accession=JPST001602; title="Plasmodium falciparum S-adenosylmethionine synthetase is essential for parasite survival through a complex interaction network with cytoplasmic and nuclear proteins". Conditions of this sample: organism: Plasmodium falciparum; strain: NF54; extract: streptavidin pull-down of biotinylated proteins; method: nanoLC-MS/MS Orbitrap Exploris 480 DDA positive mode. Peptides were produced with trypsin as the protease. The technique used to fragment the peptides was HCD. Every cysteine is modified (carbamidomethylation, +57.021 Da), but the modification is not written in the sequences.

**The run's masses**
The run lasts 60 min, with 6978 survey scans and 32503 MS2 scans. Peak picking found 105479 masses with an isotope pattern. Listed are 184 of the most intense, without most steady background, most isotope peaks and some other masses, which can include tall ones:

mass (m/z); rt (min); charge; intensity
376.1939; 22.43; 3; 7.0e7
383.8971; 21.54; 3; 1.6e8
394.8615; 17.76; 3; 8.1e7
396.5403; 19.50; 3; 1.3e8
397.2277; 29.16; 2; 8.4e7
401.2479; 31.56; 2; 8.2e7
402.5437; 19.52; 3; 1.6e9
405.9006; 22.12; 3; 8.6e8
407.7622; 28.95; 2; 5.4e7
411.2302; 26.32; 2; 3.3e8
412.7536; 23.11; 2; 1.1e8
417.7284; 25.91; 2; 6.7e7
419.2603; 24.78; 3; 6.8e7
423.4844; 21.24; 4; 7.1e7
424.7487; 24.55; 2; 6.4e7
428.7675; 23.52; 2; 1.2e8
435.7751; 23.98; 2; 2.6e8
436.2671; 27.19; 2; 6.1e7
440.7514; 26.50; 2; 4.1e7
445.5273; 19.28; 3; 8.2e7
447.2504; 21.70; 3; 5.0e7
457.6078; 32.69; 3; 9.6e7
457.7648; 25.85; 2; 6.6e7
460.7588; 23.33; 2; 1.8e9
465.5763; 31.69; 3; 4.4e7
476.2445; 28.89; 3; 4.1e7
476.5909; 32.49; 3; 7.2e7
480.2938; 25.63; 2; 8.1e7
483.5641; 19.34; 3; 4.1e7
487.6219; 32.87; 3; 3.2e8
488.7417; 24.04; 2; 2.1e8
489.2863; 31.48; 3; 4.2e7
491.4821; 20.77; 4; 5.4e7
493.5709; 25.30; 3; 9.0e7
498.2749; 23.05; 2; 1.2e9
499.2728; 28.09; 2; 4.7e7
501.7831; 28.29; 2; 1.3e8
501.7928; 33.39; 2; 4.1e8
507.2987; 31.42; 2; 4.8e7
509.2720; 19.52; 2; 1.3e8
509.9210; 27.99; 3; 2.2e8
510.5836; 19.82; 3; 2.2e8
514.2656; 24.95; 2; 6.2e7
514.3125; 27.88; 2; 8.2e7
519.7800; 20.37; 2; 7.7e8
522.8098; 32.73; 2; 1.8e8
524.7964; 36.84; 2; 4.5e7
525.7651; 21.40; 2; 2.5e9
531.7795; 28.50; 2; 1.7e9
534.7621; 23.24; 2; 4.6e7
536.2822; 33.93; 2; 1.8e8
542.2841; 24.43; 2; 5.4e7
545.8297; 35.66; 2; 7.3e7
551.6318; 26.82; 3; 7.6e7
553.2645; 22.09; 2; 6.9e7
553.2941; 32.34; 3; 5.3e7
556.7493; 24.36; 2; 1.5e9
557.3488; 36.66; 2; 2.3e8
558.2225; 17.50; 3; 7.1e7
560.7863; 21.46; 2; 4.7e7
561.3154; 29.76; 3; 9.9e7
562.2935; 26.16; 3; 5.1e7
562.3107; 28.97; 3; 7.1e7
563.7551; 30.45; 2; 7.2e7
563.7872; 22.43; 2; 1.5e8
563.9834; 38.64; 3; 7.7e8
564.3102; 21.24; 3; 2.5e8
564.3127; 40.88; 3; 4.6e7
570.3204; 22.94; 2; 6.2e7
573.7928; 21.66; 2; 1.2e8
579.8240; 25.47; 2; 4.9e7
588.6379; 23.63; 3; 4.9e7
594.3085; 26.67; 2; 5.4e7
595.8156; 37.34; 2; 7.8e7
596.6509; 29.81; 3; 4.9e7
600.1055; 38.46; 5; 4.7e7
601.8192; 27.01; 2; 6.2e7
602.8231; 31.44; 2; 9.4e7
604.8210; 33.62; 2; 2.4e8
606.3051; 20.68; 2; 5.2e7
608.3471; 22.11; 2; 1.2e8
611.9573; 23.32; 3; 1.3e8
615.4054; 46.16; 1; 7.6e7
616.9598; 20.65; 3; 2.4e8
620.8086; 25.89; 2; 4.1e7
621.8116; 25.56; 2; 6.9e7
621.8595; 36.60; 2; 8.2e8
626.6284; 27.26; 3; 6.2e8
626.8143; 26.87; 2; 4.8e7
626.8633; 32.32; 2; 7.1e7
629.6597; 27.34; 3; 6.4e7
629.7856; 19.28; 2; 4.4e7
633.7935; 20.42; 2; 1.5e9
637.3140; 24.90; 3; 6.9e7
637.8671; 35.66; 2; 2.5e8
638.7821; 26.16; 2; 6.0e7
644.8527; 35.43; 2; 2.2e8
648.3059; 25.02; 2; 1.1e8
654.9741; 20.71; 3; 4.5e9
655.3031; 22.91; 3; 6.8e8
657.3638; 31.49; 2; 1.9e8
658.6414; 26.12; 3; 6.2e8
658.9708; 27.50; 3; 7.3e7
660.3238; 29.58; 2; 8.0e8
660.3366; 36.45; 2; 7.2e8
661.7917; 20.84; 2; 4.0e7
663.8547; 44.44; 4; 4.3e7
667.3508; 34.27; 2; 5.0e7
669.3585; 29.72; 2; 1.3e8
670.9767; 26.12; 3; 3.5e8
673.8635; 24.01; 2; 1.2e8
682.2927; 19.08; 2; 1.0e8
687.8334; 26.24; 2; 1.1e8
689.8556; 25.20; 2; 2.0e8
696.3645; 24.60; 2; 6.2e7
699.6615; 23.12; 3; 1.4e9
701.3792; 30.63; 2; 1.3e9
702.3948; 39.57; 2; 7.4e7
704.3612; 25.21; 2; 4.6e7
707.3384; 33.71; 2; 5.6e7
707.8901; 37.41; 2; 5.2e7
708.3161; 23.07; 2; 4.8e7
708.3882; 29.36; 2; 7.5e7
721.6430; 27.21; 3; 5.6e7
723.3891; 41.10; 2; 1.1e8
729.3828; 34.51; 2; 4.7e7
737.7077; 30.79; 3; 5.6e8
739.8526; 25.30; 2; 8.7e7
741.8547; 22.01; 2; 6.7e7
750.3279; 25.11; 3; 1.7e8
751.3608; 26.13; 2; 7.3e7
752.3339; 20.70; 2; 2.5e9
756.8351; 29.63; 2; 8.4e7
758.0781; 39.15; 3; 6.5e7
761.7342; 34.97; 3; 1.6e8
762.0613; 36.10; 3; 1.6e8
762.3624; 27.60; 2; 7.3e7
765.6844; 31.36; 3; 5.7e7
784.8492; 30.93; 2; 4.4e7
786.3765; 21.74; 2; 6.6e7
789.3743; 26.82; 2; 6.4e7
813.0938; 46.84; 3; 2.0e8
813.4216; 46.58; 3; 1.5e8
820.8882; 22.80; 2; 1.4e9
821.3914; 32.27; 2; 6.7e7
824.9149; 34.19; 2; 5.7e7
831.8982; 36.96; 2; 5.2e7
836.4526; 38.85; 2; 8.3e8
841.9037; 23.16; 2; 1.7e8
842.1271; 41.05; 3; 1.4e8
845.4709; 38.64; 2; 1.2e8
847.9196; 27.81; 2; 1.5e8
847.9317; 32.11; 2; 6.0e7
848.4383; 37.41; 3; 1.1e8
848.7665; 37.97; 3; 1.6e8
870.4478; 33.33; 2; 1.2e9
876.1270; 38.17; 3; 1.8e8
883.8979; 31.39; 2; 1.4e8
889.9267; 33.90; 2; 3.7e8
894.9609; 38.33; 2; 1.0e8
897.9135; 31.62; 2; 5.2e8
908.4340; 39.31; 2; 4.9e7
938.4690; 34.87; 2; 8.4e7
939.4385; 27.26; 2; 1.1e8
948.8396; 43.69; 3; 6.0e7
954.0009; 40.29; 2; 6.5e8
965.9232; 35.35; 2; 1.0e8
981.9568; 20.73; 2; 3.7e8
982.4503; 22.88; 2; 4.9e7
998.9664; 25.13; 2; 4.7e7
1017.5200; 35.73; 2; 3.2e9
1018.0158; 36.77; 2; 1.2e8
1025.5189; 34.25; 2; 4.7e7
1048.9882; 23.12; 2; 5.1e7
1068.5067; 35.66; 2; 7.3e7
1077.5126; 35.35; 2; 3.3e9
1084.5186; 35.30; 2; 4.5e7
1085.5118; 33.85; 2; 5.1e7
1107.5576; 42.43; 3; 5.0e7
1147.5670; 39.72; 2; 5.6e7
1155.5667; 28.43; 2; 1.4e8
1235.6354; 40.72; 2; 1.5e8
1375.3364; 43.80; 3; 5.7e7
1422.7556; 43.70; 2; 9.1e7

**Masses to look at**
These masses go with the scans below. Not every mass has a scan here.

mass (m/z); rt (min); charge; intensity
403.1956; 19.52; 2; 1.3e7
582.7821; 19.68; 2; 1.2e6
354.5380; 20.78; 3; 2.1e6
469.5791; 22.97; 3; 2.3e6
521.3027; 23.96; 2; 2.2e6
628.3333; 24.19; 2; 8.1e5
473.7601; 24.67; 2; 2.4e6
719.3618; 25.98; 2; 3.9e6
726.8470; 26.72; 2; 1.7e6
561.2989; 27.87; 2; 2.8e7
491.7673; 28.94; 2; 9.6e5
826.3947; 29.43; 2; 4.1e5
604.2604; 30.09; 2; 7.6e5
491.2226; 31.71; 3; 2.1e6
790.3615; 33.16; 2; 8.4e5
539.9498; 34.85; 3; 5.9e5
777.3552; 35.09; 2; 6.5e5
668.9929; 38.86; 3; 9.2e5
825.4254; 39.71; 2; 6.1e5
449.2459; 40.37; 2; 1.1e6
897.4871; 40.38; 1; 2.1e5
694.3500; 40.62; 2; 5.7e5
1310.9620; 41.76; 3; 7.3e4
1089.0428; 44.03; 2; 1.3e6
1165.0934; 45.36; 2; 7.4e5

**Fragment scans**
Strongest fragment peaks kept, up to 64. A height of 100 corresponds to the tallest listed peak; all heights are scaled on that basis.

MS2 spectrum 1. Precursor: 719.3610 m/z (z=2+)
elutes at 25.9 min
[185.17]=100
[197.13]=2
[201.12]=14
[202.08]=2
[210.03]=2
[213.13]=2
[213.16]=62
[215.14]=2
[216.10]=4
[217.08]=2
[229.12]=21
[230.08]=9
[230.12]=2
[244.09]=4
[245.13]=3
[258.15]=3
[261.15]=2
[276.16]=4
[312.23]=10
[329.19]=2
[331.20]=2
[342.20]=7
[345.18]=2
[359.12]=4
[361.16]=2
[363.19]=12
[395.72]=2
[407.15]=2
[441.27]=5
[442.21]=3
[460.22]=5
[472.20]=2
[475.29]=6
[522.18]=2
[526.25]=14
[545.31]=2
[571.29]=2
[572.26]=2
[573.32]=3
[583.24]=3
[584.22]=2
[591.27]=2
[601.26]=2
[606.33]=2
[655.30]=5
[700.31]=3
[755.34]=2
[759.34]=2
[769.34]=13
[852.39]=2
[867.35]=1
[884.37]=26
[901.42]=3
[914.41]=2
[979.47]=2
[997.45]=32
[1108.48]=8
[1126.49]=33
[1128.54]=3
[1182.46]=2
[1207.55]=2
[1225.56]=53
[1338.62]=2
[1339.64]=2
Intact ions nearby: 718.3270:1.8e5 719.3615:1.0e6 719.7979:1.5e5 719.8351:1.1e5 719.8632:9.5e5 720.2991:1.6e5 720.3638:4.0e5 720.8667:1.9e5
Proposed peptide: VIVELDNEYSEK [99%]
Explained peaks: y(2) +EK at 276.16, y(3) +S at 363.19, y(4) +Y at 526.25, y(5) +E at 655.30, y(6) +N at 769.34, y(7) +D at 884.37, y(8) +L at 997.45, y(9) +E at 1126.49, y(10) +V at 1225.56, b(2) +VI at 213.16, b(3) +V at 312.23, b(4) +E at 441.27, y(2)-H2O at 258.15, y(3)-H2O at 345.18, y(9)-H2O at 1108.48, y(10)-H2O at 1207.55, a(2) at 185.17, VE-CO internal at 201.12, DN-CO internal at 202.08, NE-CO internal at 216.10, SE internal at 217.08, VE internal at 229.12, DN internal at 230.08, NE internal at 244.09, IVE internal at 342.20, DNE internal at 359.12, ELDN internal at 472.20, DNEY internal at 522.18

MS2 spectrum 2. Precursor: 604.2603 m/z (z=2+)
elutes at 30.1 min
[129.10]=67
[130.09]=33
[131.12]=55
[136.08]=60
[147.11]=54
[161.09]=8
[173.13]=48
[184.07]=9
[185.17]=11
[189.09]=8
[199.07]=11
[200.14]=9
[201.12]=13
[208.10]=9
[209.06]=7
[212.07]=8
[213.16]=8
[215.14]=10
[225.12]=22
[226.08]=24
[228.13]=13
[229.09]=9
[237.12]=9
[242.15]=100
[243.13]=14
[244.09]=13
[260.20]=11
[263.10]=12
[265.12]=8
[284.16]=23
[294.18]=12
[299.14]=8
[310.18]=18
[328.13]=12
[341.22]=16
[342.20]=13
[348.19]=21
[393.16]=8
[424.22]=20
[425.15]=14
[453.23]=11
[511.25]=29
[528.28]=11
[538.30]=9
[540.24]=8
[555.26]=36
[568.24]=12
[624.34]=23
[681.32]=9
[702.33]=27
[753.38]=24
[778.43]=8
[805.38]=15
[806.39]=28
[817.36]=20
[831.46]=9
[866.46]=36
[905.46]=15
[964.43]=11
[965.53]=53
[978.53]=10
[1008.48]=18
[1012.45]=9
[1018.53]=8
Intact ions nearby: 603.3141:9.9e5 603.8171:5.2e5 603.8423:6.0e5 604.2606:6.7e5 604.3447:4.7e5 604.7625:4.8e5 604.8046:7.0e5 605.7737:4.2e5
Proposed peptide: ENFDFMNYK [99%]
Explained peaks: y(1) +K at 147.11, y(2) +Y at 310.18, y(3) +N at 424.22, y(4) +M at 555.26, y(5) +F at 702.33, y(6) +D at 817.36, y(7) +F at 964.43, b(2) +EN at 244.09, y(1)-H2O at 129.10, y(1)-NH3 at 130.09, b(2)-H2O at 226.08, FMN internal at 393.16, imm. Y at 136.08
Another precursor seems to contribute: LQVLEIYNSK (2+, m/z 603.84): b(2) at 242.15, b(3) at 341.22, y(3) at 348.19, y(4) at 511.25, y(5) at 624.34, y(6) at 753.38, y(7) at 866.46, y(8) at 965.53

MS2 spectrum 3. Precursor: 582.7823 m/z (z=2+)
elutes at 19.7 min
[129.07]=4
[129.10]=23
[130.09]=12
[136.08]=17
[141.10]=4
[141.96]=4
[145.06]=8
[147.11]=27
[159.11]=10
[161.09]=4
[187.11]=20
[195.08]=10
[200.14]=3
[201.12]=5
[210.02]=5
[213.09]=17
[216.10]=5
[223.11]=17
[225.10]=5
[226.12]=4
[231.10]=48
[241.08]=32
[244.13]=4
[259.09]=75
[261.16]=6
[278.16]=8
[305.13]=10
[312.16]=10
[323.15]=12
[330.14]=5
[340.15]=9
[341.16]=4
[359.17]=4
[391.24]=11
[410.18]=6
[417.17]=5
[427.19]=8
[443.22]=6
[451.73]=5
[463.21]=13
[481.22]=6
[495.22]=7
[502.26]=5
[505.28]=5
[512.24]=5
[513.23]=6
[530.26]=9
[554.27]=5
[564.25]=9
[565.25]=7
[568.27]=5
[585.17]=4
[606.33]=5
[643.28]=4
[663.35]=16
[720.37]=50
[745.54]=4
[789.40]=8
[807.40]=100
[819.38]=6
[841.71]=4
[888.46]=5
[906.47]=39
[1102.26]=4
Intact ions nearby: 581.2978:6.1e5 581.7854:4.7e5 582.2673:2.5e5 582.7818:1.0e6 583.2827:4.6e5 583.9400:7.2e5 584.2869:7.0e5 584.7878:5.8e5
Proposed peptide: EEVSGGTNLMK [99%]
Explained peaks: y(1) +K at 147.11, y(2) +M at 278.16, y(3) +L at 391.24, y(4) +N at 505.28, y(5) +T at 606.33, y(6) +G at 663.35, y(7) +G at 720.37, y(8) +S at 807.40, y(9) +V at 906.47, b(2) +EE at 259.09, y(1)-H2O at 129.10, y(1)-NH3 at 130.09, y(8)-H2O at 789.40, y(9)-H2O at 888.46, b(2)-H2O at 241.08, b(3)-H2O at 340.15, b(4)-H2O at 427.19, a(2) at 231.10, SG internal at 145.06, VS-CO internal at 159.11, VS internal at 187.11, TN internal at 216.10, VSG-H2O internal at 226.12, VSG internal at 244.13, GGTN internal at 330.14, NLM internal at 359.17

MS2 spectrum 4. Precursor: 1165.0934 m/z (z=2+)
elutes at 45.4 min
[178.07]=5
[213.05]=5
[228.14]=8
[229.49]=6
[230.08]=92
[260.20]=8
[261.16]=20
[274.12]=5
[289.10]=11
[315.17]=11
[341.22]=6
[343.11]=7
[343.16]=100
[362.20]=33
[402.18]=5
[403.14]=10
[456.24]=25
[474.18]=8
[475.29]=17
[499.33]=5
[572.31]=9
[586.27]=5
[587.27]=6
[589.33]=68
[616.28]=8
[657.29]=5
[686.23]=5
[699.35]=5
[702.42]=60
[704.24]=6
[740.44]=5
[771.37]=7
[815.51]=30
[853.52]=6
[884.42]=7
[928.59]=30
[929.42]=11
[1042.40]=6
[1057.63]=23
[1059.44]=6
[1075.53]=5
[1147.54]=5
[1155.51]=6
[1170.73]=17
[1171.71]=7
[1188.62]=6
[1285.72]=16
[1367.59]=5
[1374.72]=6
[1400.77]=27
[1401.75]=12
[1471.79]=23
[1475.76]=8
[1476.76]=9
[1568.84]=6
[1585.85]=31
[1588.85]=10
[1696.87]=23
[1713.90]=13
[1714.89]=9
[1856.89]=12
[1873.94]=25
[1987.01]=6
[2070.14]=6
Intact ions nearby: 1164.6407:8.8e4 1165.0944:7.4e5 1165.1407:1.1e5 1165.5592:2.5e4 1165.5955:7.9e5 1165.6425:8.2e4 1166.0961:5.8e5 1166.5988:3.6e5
Proposed peptide: DNLLCQNADDLELIINLTNK [99%]
Explained peaks: y(2) +NK at 261.16, y(3) +T at 362.20, y(4) +L at 475.29, y(5) +N at 589.33, y(6) +I at 702.42, y(7) +I at 815.51, y(8) +L at 928.59, y(9) +E at 1057.63, y(10) +L at 1170.73, y(11) +D at 1285.72, y(12) +D at 1400.77, y(13) +A at 1471.79, y(14) +N at 1585.85, y(15) +Q at 1713.90, y(16) +C at 1873.94, y(17) +L at 1987.01, b(2) +DN at 230.08, b(3) +L at 343.16, b(4) +L at 456.24, b(5) +C at 616.28, b(8) +QNA at 929.42, y(5)-NH3 at 572.31, y(14)-NH3 at 1568.84, y(15)-NH3 at 1696.87, y(16)-NH3 at 1856.89, b(2)-NH3 at 213.05, a(3) at 315.17, NL internal at 228.14, LC internal at 274.12, CQ internal at 289.10, NLL internal at 341.22, CQN internal at 403.14, CQNA internal at 474.18
Another precursor seems to contribute: KIEGVNVLTSVIESAQDVADLK (2+, m/z 1164.64): y(2) at 260.20, b(7) at 740.44, b(8) at 853.52, y(10) at 1075.53, y(11) at 1188.62, y(13) at 1374.72, y(14) at 1475.76, y(15) at 1588.85

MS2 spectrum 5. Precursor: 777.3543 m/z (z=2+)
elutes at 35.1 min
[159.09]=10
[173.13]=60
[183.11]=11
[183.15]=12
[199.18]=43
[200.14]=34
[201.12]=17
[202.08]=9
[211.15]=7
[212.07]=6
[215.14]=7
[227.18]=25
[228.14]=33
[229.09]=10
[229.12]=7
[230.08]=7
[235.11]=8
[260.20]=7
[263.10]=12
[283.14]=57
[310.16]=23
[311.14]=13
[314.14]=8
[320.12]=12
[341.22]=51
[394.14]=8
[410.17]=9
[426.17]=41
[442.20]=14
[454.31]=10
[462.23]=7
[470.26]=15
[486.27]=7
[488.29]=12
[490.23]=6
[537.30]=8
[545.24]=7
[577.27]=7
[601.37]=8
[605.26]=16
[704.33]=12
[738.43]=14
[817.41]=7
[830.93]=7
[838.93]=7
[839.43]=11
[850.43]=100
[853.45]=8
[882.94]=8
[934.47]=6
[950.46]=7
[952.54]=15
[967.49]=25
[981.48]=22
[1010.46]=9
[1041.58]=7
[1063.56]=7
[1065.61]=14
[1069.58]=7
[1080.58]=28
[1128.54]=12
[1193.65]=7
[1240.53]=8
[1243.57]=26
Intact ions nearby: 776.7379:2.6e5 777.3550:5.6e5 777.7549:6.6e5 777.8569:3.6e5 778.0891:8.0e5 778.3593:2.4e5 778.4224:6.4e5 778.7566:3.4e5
Proposed peptide: YFDFMPTDQYVK [90%]
Explained peaks: y(4) at 537.30, y(7) +PTD at 850.43, y(8) +M at 981.48, y(9) +F at 1128.54, y(10) +D at 1243.57, b(2) +YF at 311.14, b(3) +D at 426.17, a(2) at 283.14, PTD internal at 314.14, DFM internal at 394.14, FDF internal at 410.17, PTDQ internal at 442.20, PTDQY internal at 605.26, PTDQYV internal at 704.33
Another precursor seems to contribute: ILNLLNNNDNIINDHINNLK (3+, m/z 777.75): b(2) at 227.18, y(2) at 260.20, b(3) at 341.22, y(4) at 488.29, y(5) at 601.37, y(6) at 738.43, y(8) at 967.49, y(9) at 1080.58

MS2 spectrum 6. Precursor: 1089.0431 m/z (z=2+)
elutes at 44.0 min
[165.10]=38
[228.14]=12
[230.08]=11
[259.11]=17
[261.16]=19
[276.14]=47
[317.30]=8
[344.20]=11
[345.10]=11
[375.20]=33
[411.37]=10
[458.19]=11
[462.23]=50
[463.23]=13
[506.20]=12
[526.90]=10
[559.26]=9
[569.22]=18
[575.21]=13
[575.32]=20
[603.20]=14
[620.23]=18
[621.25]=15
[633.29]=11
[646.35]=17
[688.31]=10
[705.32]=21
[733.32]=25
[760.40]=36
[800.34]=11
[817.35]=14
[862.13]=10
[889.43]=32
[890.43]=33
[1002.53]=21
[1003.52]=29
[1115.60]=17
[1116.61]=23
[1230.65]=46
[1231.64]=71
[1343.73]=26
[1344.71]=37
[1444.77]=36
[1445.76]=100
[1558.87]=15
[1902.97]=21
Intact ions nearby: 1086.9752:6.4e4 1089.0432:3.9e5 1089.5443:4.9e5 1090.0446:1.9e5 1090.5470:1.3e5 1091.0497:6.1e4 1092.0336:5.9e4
Proposed peptide: FQDDNITIDIIENALSNNK [99%]
Explained peaks: y(2) +NK at 261.16, y(3) +N at 375.20, y(4) +S at 462.23, y(5) +L at 575.32, y(6) +A at 646.35, y(7) +N at 760.40, y(8) +E at 889.43, y(9) +I at 1002.53, y(10) +I at 1115.60, y(11) +D at 1230.65, y(12) +I at 1343.73, y(13) +T at 1444.77, b(2) +FQ at 276.14, b(5) +DDN at 620.23, b(6) +I at 733.32, b(2)-NH3 at 259.11, b(5)-NH3 at 603.20, b(7)-NH3 at 817.35, a(6) at 705.32, NI internal at 228.14, DN internal at 230.08, DDN internal at 345.10, DDNI internal at 458.19, y(8) isotope at 890.43

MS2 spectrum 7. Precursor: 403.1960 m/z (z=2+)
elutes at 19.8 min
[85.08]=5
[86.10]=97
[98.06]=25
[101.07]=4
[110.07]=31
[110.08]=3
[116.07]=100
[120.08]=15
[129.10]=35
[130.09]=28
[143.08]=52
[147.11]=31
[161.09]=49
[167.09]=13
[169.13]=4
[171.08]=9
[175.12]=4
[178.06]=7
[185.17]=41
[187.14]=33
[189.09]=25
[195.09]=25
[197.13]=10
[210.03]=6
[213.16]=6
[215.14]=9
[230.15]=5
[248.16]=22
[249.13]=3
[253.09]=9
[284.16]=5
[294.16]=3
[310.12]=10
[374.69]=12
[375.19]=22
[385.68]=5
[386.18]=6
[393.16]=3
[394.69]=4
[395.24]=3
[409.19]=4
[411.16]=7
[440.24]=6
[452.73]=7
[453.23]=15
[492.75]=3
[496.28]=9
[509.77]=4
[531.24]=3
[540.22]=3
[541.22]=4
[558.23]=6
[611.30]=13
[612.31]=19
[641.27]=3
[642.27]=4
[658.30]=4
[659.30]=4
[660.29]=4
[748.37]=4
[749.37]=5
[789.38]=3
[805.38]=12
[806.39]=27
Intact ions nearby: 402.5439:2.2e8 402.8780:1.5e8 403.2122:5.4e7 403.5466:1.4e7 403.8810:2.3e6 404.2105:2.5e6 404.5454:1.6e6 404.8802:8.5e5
Proposed peptide: none found

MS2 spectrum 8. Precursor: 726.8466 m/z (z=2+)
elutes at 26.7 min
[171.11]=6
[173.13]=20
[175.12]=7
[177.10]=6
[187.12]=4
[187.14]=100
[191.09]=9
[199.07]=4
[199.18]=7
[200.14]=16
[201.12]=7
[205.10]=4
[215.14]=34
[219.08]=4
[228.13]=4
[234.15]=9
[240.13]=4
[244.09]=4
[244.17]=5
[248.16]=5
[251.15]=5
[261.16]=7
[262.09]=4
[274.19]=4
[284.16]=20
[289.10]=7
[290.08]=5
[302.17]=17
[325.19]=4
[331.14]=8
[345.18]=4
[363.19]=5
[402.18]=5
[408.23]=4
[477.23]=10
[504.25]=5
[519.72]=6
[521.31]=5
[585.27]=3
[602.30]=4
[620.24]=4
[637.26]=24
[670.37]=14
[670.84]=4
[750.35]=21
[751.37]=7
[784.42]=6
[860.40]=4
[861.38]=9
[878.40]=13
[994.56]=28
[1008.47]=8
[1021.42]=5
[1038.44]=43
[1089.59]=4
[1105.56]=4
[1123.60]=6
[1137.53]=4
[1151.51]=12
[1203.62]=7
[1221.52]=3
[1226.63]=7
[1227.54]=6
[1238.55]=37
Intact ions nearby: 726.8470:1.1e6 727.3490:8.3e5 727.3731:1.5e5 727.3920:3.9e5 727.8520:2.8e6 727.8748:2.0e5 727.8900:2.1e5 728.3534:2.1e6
Proposed peptide: TLSLCQLCNESK [99%]
Explained peaks: y(2) +SK at 234.15, y(3) +E at 363.19, y(4) +N at 477.23, y(5) +C at 637.26, y(6) +L at 750.35, y(7) +Q at 878.40, y(8) +C at 1038.44, y(8)++ at 519.72, y(9) +L at 1151.51, y(10) +S at 1238.55, b(2) +TL at 215.14, b(3) +S at 302.17, y(3)-H2O at 345.18, y(5)-NH3 at 620.24, y(7)-H2O at 860.40, y(7)-NH3 at 861.38, y(10)-NH3 at 1221.52, b(3)-H2O at 284.16, a(2) at 187.14, LS-CO internal at 173.13, LS internal at 201.12, NE internal at 244.09, CQ internal at 289.10, LCQ internal at 402.18
Another precursor seems to contribute: VACEPINPSELPK (2+, m/z 727.37): b(2) at 171.11, y(2) at 244.17, b(3) at 331.14, y(7) at 784.42, y(9) at 994.56, y(10) at 1123.60

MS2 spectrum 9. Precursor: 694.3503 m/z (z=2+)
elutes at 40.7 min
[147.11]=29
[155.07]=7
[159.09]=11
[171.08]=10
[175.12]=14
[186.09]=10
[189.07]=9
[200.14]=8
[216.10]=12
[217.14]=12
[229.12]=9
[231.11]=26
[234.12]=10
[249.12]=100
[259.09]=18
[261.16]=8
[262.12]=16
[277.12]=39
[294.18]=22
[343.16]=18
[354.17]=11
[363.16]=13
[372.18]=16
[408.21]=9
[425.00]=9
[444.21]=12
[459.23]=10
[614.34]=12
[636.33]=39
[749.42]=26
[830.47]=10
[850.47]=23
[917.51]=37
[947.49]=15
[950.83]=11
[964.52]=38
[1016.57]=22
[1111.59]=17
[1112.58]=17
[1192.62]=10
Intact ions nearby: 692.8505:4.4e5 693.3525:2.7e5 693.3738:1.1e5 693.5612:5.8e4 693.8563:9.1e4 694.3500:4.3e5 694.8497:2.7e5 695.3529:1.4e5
Proposed peptide: EFFNTLNDIFK [99%]
Explained peaks: y(1) +K at 147.11, y(2) +F at 294.18, y(5) +NDI at 636.33, y(6) +L at 749.42, y(7) +T at 850.47, y(8) +N at 964.52, y(9) +F at 1111.59, b(2) +EF at 277.12, y(8)-NH3 at 947.49, a(2) at 249.12, NT internal at 216.10, DI internal at 229.12, FN-CO internal at 234.12, IF internal at 261.16, FN internal at 262.12, LND internal at 343.16, FNT internal at 363.16, TLND internal at 444.21, y(9) isotope at 1112.58

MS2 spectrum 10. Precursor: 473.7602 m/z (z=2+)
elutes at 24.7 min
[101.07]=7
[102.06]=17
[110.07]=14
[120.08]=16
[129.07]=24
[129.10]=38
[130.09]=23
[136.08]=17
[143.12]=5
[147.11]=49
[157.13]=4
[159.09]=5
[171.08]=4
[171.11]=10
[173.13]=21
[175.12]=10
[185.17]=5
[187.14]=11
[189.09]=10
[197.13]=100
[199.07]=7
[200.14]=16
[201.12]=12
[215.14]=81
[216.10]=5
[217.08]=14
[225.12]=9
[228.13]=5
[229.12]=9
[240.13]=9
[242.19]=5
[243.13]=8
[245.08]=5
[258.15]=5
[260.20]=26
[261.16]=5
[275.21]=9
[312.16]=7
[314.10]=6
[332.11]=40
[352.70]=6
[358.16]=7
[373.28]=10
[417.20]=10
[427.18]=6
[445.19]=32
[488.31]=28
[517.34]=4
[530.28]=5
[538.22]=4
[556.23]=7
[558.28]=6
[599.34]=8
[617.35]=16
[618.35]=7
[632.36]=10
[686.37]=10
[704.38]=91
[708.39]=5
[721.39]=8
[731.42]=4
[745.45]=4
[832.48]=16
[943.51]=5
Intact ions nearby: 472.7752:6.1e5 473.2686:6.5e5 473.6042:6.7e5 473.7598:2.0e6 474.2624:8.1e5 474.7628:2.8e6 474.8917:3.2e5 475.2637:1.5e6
Proposed peptide: EISEDLIK [98%]
Explained peaks: y(1) +K at 147.11, y(2) +I at 260.20, y(3) +L at 373.28, y(4) +D at 488.31, y(5) +E at 617.35, y(6) +S at 704.38, y(6)++ at 352.70, b(2) +EI at 243.13, y(1)-H2O at 129.10, y(1)-NH3 at 130.09, y(2)-H2O at 242.19, y(5)-H2O at 599.34, y(6)-H2O at 686.37, b(2)-H2O at 225.12, b(3)-H2O at 312.16, b(5)-H2O at 556.23, a(1) at 102.06, a(2) at 215.14, IS-CO internal at 173.13, SE-CO internal at 189.09, SE-H2O internal at 199.07, IS internal at 201.12, SE internal at 217.08, DL internal at 229.12, ED internal at 245.08, SED-H2O internal at 314.10, SED internal at 332.11, EDL internal at 358.16, ISED internal at 445.19
Another precursor seems to contribute: LGSISQSIDEIKK (3+, m/z 473.27): b(2) at 171.11, b(3) at 258.15, y(2) at 275.21, y(4) at 517.34, y(5) at 632.36, y(6) at 745.45, y(7) at 832.48

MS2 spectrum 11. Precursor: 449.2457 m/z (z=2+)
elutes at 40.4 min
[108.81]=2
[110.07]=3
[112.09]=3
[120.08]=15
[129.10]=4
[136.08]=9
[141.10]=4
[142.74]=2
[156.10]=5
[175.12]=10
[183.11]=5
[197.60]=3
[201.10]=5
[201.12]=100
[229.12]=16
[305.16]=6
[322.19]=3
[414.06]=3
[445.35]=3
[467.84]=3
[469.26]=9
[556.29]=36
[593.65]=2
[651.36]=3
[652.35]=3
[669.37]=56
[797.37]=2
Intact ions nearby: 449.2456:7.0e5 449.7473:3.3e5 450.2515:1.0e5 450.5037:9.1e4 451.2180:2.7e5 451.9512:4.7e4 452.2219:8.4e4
Proposed peptide: DILSFFR [99%]
Explained peaks: y(1) +R at 175.12, y(2) +F at 322.19, y(3) +F at 469.26, y(4) +S at 556.29, y(5) +L at 669.37, b(2) +DI at 229.12, y(2)-NH3 at 305.16, y(5)-H2O at 651.36, y(5)-NH3 at 652.35, a(2) at 201.12, imm. R-NH3 at 112.09, imm. F at 120.08

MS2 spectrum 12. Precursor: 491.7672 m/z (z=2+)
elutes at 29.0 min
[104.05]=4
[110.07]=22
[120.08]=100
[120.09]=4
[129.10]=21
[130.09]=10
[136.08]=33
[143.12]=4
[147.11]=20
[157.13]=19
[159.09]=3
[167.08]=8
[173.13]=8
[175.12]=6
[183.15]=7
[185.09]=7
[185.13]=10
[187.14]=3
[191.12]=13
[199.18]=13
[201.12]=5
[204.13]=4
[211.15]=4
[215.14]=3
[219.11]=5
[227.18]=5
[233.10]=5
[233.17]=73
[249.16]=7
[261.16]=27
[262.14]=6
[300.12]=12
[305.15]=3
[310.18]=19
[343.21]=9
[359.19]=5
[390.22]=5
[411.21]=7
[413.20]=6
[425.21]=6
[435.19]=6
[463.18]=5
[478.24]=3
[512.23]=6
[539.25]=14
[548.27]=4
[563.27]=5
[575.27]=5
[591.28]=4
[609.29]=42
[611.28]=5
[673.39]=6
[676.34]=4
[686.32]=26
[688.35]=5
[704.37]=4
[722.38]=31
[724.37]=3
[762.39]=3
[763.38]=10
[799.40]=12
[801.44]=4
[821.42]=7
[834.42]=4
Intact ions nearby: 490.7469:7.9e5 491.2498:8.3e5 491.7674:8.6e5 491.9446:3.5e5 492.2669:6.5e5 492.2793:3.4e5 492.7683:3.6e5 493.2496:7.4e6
Proposed peptide: FILPSDYK [99%]
Explained peaks: y(1) +K at 147.11, y(2) +Y at 310.18, y(3) +D at 425.21, y(4) +S at 512.23, y(5) +P at 609.29, y(5)++ at 305.15, y(6) +L at 722.38, b(2) +FI at 261.16, y(1)-H2O at 129.10, y(1)-NH3 at 130.09, y(5)-H2O at 591.28, y(6)-H2O at 704.37, a(2) at 233.17, PS-H2O internal at 167.08, LP-CO internal at 183.15, PS internal at 185.09, IL-CO internal at 199.18, LP internal at 211.15, IL internal at 227.18, PSD internal at 300.12, LPSD internal at 413.20, PSDY internal at 463.18, imm. F at 120.08, imm. Y at 136.08
Another precursor seems to contribute: KTSEEILLENIGK (3+, m/z 491.95): y(2) at 204.13, b(5) at 575.27, y(6) at 673.39, b(6) at 688.35, b(7) at 801.44

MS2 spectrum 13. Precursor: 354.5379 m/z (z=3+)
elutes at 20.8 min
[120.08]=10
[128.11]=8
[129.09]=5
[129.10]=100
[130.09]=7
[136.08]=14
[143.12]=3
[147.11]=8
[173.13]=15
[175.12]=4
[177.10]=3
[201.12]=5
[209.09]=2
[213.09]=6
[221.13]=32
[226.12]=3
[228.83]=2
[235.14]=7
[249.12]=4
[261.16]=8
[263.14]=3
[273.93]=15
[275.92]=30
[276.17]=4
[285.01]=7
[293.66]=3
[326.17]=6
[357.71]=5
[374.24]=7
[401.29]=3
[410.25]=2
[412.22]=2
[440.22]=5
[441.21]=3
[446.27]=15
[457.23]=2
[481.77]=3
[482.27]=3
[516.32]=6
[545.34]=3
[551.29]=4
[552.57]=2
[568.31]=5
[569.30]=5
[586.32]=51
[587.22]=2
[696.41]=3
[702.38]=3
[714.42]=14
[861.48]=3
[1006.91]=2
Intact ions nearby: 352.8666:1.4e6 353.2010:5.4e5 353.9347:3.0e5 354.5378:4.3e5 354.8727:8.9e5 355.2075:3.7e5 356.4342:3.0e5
Proposed peptide: VTFKPDLNK [99%]
Explained peaks: y(1) +K at 147.11, y(2) +N at 261.16, y(3) +L at 374.24, y(5) +PD at 586.32, y(5)++ at 293.66, y(6) +K at 714.42, y(6)++ at 357.71, y(7) +F at 861.48, y(8)++ +T at 481.77, b(2) +VT at 201.12, y(1)-H2O at 129.10, y(1)-NH3 at 130.09, y(5)-H2O at 568.31, a(2) at 173.13, PDL internal at 326.17, PDLN internal at 440.22, imm. F at 120.08

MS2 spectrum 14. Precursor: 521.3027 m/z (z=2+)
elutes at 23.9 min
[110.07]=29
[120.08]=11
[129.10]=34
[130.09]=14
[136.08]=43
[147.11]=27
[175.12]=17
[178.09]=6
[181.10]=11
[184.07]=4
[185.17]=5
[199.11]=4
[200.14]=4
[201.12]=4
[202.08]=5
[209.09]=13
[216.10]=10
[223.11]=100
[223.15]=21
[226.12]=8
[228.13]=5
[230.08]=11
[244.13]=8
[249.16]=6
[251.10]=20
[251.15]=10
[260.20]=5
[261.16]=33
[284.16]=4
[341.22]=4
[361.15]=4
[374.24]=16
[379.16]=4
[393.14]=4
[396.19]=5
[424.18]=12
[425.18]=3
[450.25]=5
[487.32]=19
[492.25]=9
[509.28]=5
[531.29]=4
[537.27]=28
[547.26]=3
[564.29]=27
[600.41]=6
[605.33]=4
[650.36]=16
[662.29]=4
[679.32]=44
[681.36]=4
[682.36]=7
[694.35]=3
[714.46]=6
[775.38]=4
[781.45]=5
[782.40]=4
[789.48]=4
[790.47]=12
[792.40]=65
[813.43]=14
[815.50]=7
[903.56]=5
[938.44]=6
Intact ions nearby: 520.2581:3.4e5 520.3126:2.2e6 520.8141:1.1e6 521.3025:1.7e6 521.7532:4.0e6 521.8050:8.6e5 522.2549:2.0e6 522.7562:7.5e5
Proposed peptide: EPTNILINK [99%]
Explained peaks: y(1) +K at 147.11, y(2) +N at 261.16, y(3) +I at 374.24, y(4) +L at 487.32, y(5) +I at 600.41, y(6) +N at 714.46, y(7) +T at 815.50, b(7) at 781.45, y(1)-H2O at 129.10, y(1)-NH3 at 130.09, y(2)-NH3 at 244.13, b(2)-H2O at 209.09, b(4)-H2O at 424.18, b(5)-H2O at 537.27, a(2) at 199.11, NIL internal at 341.22

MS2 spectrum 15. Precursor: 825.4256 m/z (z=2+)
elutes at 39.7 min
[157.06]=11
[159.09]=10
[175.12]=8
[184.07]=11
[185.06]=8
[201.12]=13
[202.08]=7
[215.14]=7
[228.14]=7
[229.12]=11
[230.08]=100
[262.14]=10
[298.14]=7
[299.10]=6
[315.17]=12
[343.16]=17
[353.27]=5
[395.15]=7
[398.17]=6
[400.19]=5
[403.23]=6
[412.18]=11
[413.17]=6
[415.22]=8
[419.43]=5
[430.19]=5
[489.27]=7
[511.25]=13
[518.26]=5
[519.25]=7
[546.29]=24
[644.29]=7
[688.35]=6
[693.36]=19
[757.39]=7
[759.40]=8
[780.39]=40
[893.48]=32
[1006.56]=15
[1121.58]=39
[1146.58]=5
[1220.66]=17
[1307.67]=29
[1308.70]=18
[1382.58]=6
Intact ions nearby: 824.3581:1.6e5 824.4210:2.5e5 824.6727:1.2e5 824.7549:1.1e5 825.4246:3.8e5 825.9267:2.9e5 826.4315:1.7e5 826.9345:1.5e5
Proposed peptide: NN[+0.9840]ISVDIISFGNIDK [50%]; N[+0.9840]NISVDIISFGNIDK [45%]
Explained peaks (best match): y(2) +DK at 262.14, y(4) +NI at 489.27, y(5) +G at 546.29, y(6) +F at 693.36, y(7) +S at 780.39, y(8) +I at 893.48, y(9) +I at 1006.56, y(10) +D at 1121.58, y(11) +V at 1220.66, y(12) +S at 1307.67, b(2) +NN[+0.9840] at 230.08, b(3) +I at 343.16, b(4) +S at 430.19, b(6) +VD at 644.29, b(7) +I at 757.39, y(14)-H2O++ at 759.40, b(4)-H2O at 412.18, b(4)-NH3 at 413.17, b(5)-H2O at 511.25, a(2) at 202.08, a(3) at 315.17, IS internal at 201.12, NI internal at 228.14, N[+0.9840]I internal at 229.12, N[+0.9840]ISV internal at 415.22

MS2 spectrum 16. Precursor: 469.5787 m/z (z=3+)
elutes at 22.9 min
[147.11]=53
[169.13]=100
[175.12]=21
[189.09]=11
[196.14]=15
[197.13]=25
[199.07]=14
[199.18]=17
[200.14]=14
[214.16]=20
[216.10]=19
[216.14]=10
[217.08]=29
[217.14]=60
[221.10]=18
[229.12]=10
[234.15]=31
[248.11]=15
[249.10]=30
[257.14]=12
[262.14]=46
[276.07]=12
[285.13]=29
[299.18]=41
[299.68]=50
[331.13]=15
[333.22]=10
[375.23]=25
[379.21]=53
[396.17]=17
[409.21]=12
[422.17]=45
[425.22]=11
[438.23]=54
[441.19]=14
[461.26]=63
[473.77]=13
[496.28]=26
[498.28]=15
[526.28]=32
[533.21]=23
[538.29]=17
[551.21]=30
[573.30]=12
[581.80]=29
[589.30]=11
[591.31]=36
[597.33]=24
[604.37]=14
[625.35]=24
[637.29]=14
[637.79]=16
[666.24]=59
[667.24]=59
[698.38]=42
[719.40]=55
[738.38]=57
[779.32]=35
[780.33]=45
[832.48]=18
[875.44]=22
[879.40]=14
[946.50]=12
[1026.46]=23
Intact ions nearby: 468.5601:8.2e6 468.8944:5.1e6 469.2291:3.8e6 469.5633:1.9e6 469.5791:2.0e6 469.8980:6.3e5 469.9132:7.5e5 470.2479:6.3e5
Proposed peptide: LMTDNIDTLKDK [99%]
Explained peaks: y(1) +K at 147.11, y(2) +D at 262.14, y(5) +TLK at 604.37, y(6) +D at 719.40, y(7) +I at 832.48, y(8)++ +N at 473.77, y(10)++ +TD at 581.80, b(10)++ at 573.30, a(2) at 217.14
Another precursor seems to contribute: IQHFVLDECDK (3+, m/z 468.56): b(3) at 379.21, y(3) at 422.17, b(4) at 526.28, y(4) at 551.21, b(5) at 625.35, y(5) at 666.24, y(6) at 779.32

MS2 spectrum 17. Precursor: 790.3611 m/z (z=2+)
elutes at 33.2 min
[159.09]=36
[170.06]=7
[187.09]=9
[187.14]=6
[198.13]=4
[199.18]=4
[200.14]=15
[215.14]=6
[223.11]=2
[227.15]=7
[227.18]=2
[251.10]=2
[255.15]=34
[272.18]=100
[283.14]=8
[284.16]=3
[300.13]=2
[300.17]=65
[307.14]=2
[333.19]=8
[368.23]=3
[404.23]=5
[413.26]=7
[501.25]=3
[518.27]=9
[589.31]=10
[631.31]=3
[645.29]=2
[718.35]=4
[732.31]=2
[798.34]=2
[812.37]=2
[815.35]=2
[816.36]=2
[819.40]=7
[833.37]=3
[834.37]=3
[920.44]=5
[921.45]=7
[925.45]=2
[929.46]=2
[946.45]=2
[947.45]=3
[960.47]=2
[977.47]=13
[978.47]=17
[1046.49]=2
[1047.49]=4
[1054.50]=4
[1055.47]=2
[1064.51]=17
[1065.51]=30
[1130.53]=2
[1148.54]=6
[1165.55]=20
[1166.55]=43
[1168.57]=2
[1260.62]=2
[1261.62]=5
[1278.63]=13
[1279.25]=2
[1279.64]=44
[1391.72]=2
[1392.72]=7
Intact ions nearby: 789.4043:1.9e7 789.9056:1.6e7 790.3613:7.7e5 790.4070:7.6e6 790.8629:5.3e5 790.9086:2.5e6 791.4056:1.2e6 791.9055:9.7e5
Proposed peptide: YSFQEIDNYLCK [90%]
Explained peaks: y(2) +CK at 307.14, y(6) at 812.37, y(7) +I at 925.45, y(8) +E at 1054.50, b(2) +YS at 251.10, a(2) at 223.11

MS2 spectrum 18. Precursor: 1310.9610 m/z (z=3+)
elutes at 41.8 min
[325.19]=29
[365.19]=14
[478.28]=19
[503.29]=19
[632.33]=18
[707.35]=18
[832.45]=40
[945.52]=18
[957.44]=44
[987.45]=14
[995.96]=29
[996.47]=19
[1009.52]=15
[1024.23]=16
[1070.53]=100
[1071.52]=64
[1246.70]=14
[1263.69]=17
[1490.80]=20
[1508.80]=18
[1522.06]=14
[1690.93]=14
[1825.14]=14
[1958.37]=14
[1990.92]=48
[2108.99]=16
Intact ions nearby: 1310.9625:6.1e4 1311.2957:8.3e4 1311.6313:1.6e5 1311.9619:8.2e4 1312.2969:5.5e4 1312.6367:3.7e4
Proposed peptide: INHINDSYIPLNISCWPCEDNESTLLSLEIENK [90%]
Explained peaks: y(4) at 503.29, y(5) +E at 632.33, y(7) +SL at 832.45, y(8) +L at 945.52, y(11) +STL at 1246.70, y(17) at 1990.92, y(17)++ at 995.96, b(3) +INH at 365.19, b(4) +I at 478.28, b(6) +ND at 707.35, b(8) +SY at 957.44, b(9) +I at 1070.53, y(17)-NH3++ at 987.45, PLN internal at 325.19

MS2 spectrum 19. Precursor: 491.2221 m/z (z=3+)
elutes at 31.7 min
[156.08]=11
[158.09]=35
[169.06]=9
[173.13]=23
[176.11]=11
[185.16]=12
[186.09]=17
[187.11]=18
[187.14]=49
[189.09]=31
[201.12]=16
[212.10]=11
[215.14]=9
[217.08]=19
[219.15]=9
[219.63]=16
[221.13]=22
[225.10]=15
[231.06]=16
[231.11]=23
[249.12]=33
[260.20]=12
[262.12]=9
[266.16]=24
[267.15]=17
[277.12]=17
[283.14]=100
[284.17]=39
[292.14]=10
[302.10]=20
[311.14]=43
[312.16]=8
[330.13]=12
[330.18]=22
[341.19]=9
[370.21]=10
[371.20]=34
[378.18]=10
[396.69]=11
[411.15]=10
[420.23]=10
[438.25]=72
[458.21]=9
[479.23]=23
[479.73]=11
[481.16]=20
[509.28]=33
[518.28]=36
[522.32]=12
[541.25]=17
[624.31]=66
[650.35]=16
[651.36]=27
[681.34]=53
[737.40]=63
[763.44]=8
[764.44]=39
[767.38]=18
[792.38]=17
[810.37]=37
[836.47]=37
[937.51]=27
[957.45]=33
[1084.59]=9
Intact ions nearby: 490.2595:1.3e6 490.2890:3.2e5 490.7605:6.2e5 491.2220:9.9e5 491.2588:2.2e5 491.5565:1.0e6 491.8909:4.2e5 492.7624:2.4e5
Proposed peptide: NADDVFEYFSHK [99%]
Explained peaks: y(2) +HK at 284.17, y(3) +S at 371.20, y(4) +F at 518.28, y(5) +Y at 681.34, y(6) +E at 810.37, y(7) +F at 957.45, y(7)++ at 479.23, b(2) +NA at 186.09, y(2)-H2O at 266.16, y(2)-NH3 at 267.15, y(6)-H2O at 792.38, y(6)-H2O++ at 396.69, b(2)-NH3 at 169.06, a(2) at 158.09, ADD internal at 302.10, DDV internal at 330.13

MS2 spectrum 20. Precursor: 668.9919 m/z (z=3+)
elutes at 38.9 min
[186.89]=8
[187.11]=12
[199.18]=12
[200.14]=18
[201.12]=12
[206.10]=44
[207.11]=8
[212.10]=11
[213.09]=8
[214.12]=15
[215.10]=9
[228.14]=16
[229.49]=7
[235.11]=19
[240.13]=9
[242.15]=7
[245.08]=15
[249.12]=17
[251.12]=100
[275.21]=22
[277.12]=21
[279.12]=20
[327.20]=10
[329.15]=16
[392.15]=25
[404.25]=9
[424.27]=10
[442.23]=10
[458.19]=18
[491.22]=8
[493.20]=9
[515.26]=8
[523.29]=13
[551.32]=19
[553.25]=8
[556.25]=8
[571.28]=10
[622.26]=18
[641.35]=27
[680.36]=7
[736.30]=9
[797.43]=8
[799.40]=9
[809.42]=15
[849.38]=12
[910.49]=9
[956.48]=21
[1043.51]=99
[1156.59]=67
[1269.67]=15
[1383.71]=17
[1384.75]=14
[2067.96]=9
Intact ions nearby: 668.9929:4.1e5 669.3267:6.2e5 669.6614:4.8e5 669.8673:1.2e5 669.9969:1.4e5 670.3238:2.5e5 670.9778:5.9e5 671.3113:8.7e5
Proposed peptide: MFEDVNILSFEEFEKK [99%]
Explained peaks: y(2) +KK at 275.21, y(3) +E at 404.25, y(4) +F at 551.32, y(5) +E at 680.36, y(6) +E at 809.42, y(7) +F at 956.48, y(8) +S at 1043.51, y(9) +L at 1156.59, y(10) +I at 1269.67, y(11) +N at 1383.71, y(13)++ +DV at 799.40, b(2) +MF at 279.12, b(5) +EDV at 622.26, b(6) +N at 736.30, b(7) +I at 849.38, a(2) at 251.12, DV-CO internal at 187.11, NI-CO internal at 200.14, LS internal at 201.12, SF-CO internal at 207.11, VN internal at 214.12, DV internal at 215.10, NI internal at 228.14, SF internal at 235.11, ED internal at 245.08, FE-CO internal at 249.12, FE internal at 277.12, VNI internal at 327.20, DVN internal at 329.15, FED internal at 392.15, DVNI internal at 442.23, EDVN internal at 458.19, SFEE internal at 493.20

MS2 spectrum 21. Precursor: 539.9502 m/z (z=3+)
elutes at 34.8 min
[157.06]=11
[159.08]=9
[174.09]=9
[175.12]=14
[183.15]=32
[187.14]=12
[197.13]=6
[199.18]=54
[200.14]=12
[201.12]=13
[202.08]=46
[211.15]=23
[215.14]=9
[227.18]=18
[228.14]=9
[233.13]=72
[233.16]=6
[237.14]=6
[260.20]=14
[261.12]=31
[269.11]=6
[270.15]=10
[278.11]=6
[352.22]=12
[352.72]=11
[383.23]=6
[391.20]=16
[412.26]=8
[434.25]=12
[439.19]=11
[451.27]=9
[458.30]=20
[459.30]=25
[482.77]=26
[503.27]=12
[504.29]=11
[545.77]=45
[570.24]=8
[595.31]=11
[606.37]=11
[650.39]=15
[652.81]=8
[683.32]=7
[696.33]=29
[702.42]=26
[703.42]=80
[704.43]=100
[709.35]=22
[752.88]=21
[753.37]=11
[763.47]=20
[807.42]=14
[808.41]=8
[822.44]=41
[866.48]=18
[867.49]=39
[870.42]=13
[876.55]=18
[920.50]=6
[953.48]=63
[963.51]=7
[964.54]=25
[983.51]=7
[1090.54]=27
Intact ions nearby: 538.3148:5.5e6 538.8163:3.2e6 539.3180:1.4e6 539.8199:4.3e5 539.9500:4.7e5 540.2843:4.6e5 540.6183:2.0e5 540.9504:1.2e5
Proposed peptide: ILSDVHMLEELYR [99%]
Explained peaks: y(1) +R at 175.12, y(3) +LY at 451.27, y(5) +EE at 709.35, y(6) +L at 822.44, y(7) +M at 953.48, y(8) +H at 1090.54, y(8)++ at 545.77, y(9)++ +V at 595.31, y(10)++ +D at 652.81, y(11)++ +S at 696.33, y(12)++ +L at 752.88, b(2) +IL at 227.18, a(2) at 199.18, SDVH internal at 439.19

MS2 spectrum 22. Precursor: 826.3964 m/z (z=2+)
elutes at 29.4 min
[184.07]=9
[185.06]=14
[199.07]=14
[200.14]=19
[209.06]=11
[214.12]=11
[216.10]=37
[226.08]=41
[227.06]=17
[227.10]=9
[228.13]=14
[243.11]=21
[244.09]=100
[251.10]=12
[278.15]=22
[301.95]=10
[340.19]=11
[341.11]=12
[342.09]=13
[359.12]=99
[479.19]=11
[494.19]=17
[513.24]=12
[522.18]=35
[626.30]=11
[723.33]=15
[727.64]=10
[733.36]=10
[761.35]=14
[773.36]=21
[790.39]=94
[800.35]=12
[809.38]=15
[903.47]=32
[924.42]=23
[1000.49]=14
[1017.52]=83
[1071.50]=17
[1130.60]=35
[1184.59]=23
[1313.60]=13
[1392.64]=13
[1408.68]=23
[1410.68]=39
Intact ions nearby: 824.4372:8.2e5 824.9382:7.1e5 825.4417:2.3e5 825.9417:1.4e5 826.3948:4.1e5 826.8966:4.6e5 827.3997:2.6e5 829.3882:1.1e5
Proposed peptide: NEDYINIGNNNLMK [99%]
Explained peaks: y(2) +MK at 278.15, y(6) at 733.36, y(7) +G at 790.39, y(8) +I at 903.47, y(9) +N at 1017.52, y(10) +I at 1130.60, y(12) +DY at 1408.68, b(2) +NE at 244.09, b(3) +D at 359.12, b(4) +Y at 522.18, y(7)-NH3 at 773.36, y(9)-NH3 at 1000.49, b(2)-H2O at 226.08, b(2)-NH3 at 227.06, b(3)-H2O at 341.11, b(3)-NH3 at 342.09, a(2) at 216.10, IN-CO internal at 200.14, IN internal at 228.13

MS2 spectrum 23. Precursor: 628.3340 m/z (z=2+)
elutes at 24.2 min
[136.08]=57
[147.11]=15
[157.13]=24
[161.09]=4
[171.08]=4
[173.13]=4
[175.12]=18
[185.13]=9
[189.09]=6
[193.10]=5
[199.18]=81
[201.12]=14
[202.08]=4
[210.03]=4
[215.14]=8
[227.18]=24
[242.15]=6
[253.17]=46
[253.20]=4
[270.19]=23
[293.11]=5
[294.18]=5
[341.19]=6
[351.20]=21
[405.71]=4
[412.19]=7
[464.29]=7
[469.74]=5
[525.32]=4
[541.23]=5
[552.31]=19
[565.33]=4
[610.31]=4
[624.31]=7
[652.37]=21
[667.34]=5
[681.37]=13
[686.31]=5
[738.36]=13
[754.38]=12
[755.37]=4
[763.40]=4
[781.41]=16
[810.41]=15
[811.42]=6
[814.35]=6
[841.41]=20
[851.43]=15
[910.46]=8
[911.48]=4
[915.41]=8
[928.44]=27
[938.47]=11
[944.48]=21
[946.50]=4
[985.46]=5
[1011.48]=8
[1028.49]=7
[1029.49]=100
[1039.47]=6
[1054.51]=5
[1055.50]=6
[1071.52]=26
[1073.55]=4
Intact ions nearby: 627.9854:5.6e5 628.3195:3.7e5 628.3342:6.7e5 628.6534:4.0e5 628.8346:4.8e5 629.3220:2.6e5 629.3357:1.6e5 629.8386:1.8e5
Proposed peptide: LITSSSDYTLR [99%]
Explained peaks: y(1) +R at 175.12, y(4) +YTL at 552.31, y(5) +D at 667.34, y(7) +SS at 841.41, y(8) +S at 928.44, y(9) +T at 1029.49, b(2) +LI at 227.18, a(2) at 199.18, TS-CO internal at 161.09, TS-H2O internal at 171.08, TS internal at 189.09, IT internal at 215.14, imm. Y at 136.08
Another precursor seems to contribute: IRPGEQEQYESTIGFK (3+, m/z 627.99): y(1) at 147.11, b(2) at 270.19, y(2) at 294.18, y(3) at 351.20, y(4) at 464.29, y(5) at 565.33, y(6) at 652.37, b(6) at 681.37, y(7) at 781.41, b(7) at 810.41, b(8) at 938.47, y(8) at 944.48

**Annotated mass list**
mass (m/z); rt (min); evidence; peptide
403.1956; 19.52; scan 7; not assigned
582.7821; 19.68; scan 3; EEVSGGTNLMK
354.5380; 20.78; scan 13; VTFKPDLNK
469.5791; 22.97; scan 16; LMTDNIDTLKDK
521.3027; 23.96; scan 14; EPTNILINK
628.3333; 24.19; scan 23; LITSSSDYTLR
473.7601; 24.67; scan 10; EISEDLIK
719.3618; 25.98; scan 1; VIVELDNEYSEK
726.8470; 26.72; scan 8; TLSLCQLCNESK
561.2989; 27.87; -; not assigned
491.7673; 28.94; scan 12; FILPSDYK
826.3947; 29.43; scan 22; NEDYINIGNNNLMK
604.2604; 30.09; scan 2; ENFDFMNYK
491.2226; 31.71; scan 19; NADDVFEYFSHK
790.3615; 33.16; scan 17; YSFQEIDNYLCK
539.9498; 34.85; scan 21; ILSDVHMLEELYR
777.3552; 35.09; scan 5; YFDFMPTDQYVK
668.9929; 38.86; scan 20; MFEDVNILSFEEFEKK
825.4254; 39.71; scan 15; NN[+0.9840]ISVDIISFGNIDK (site uncertain)
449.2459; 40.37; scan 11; DILSFFR
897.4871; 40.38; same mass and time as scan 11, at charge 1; DILSFFR
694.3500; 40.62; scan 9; EFFNTLNDIFK
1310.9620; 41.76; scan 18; INHINDSYIPLNISCWPCEDNESTLLSLEIENK
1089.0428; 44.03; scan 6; FQDDNITIDIIENALSNNK
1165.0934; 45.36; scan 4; DNLLCQNADDLELIINLTNK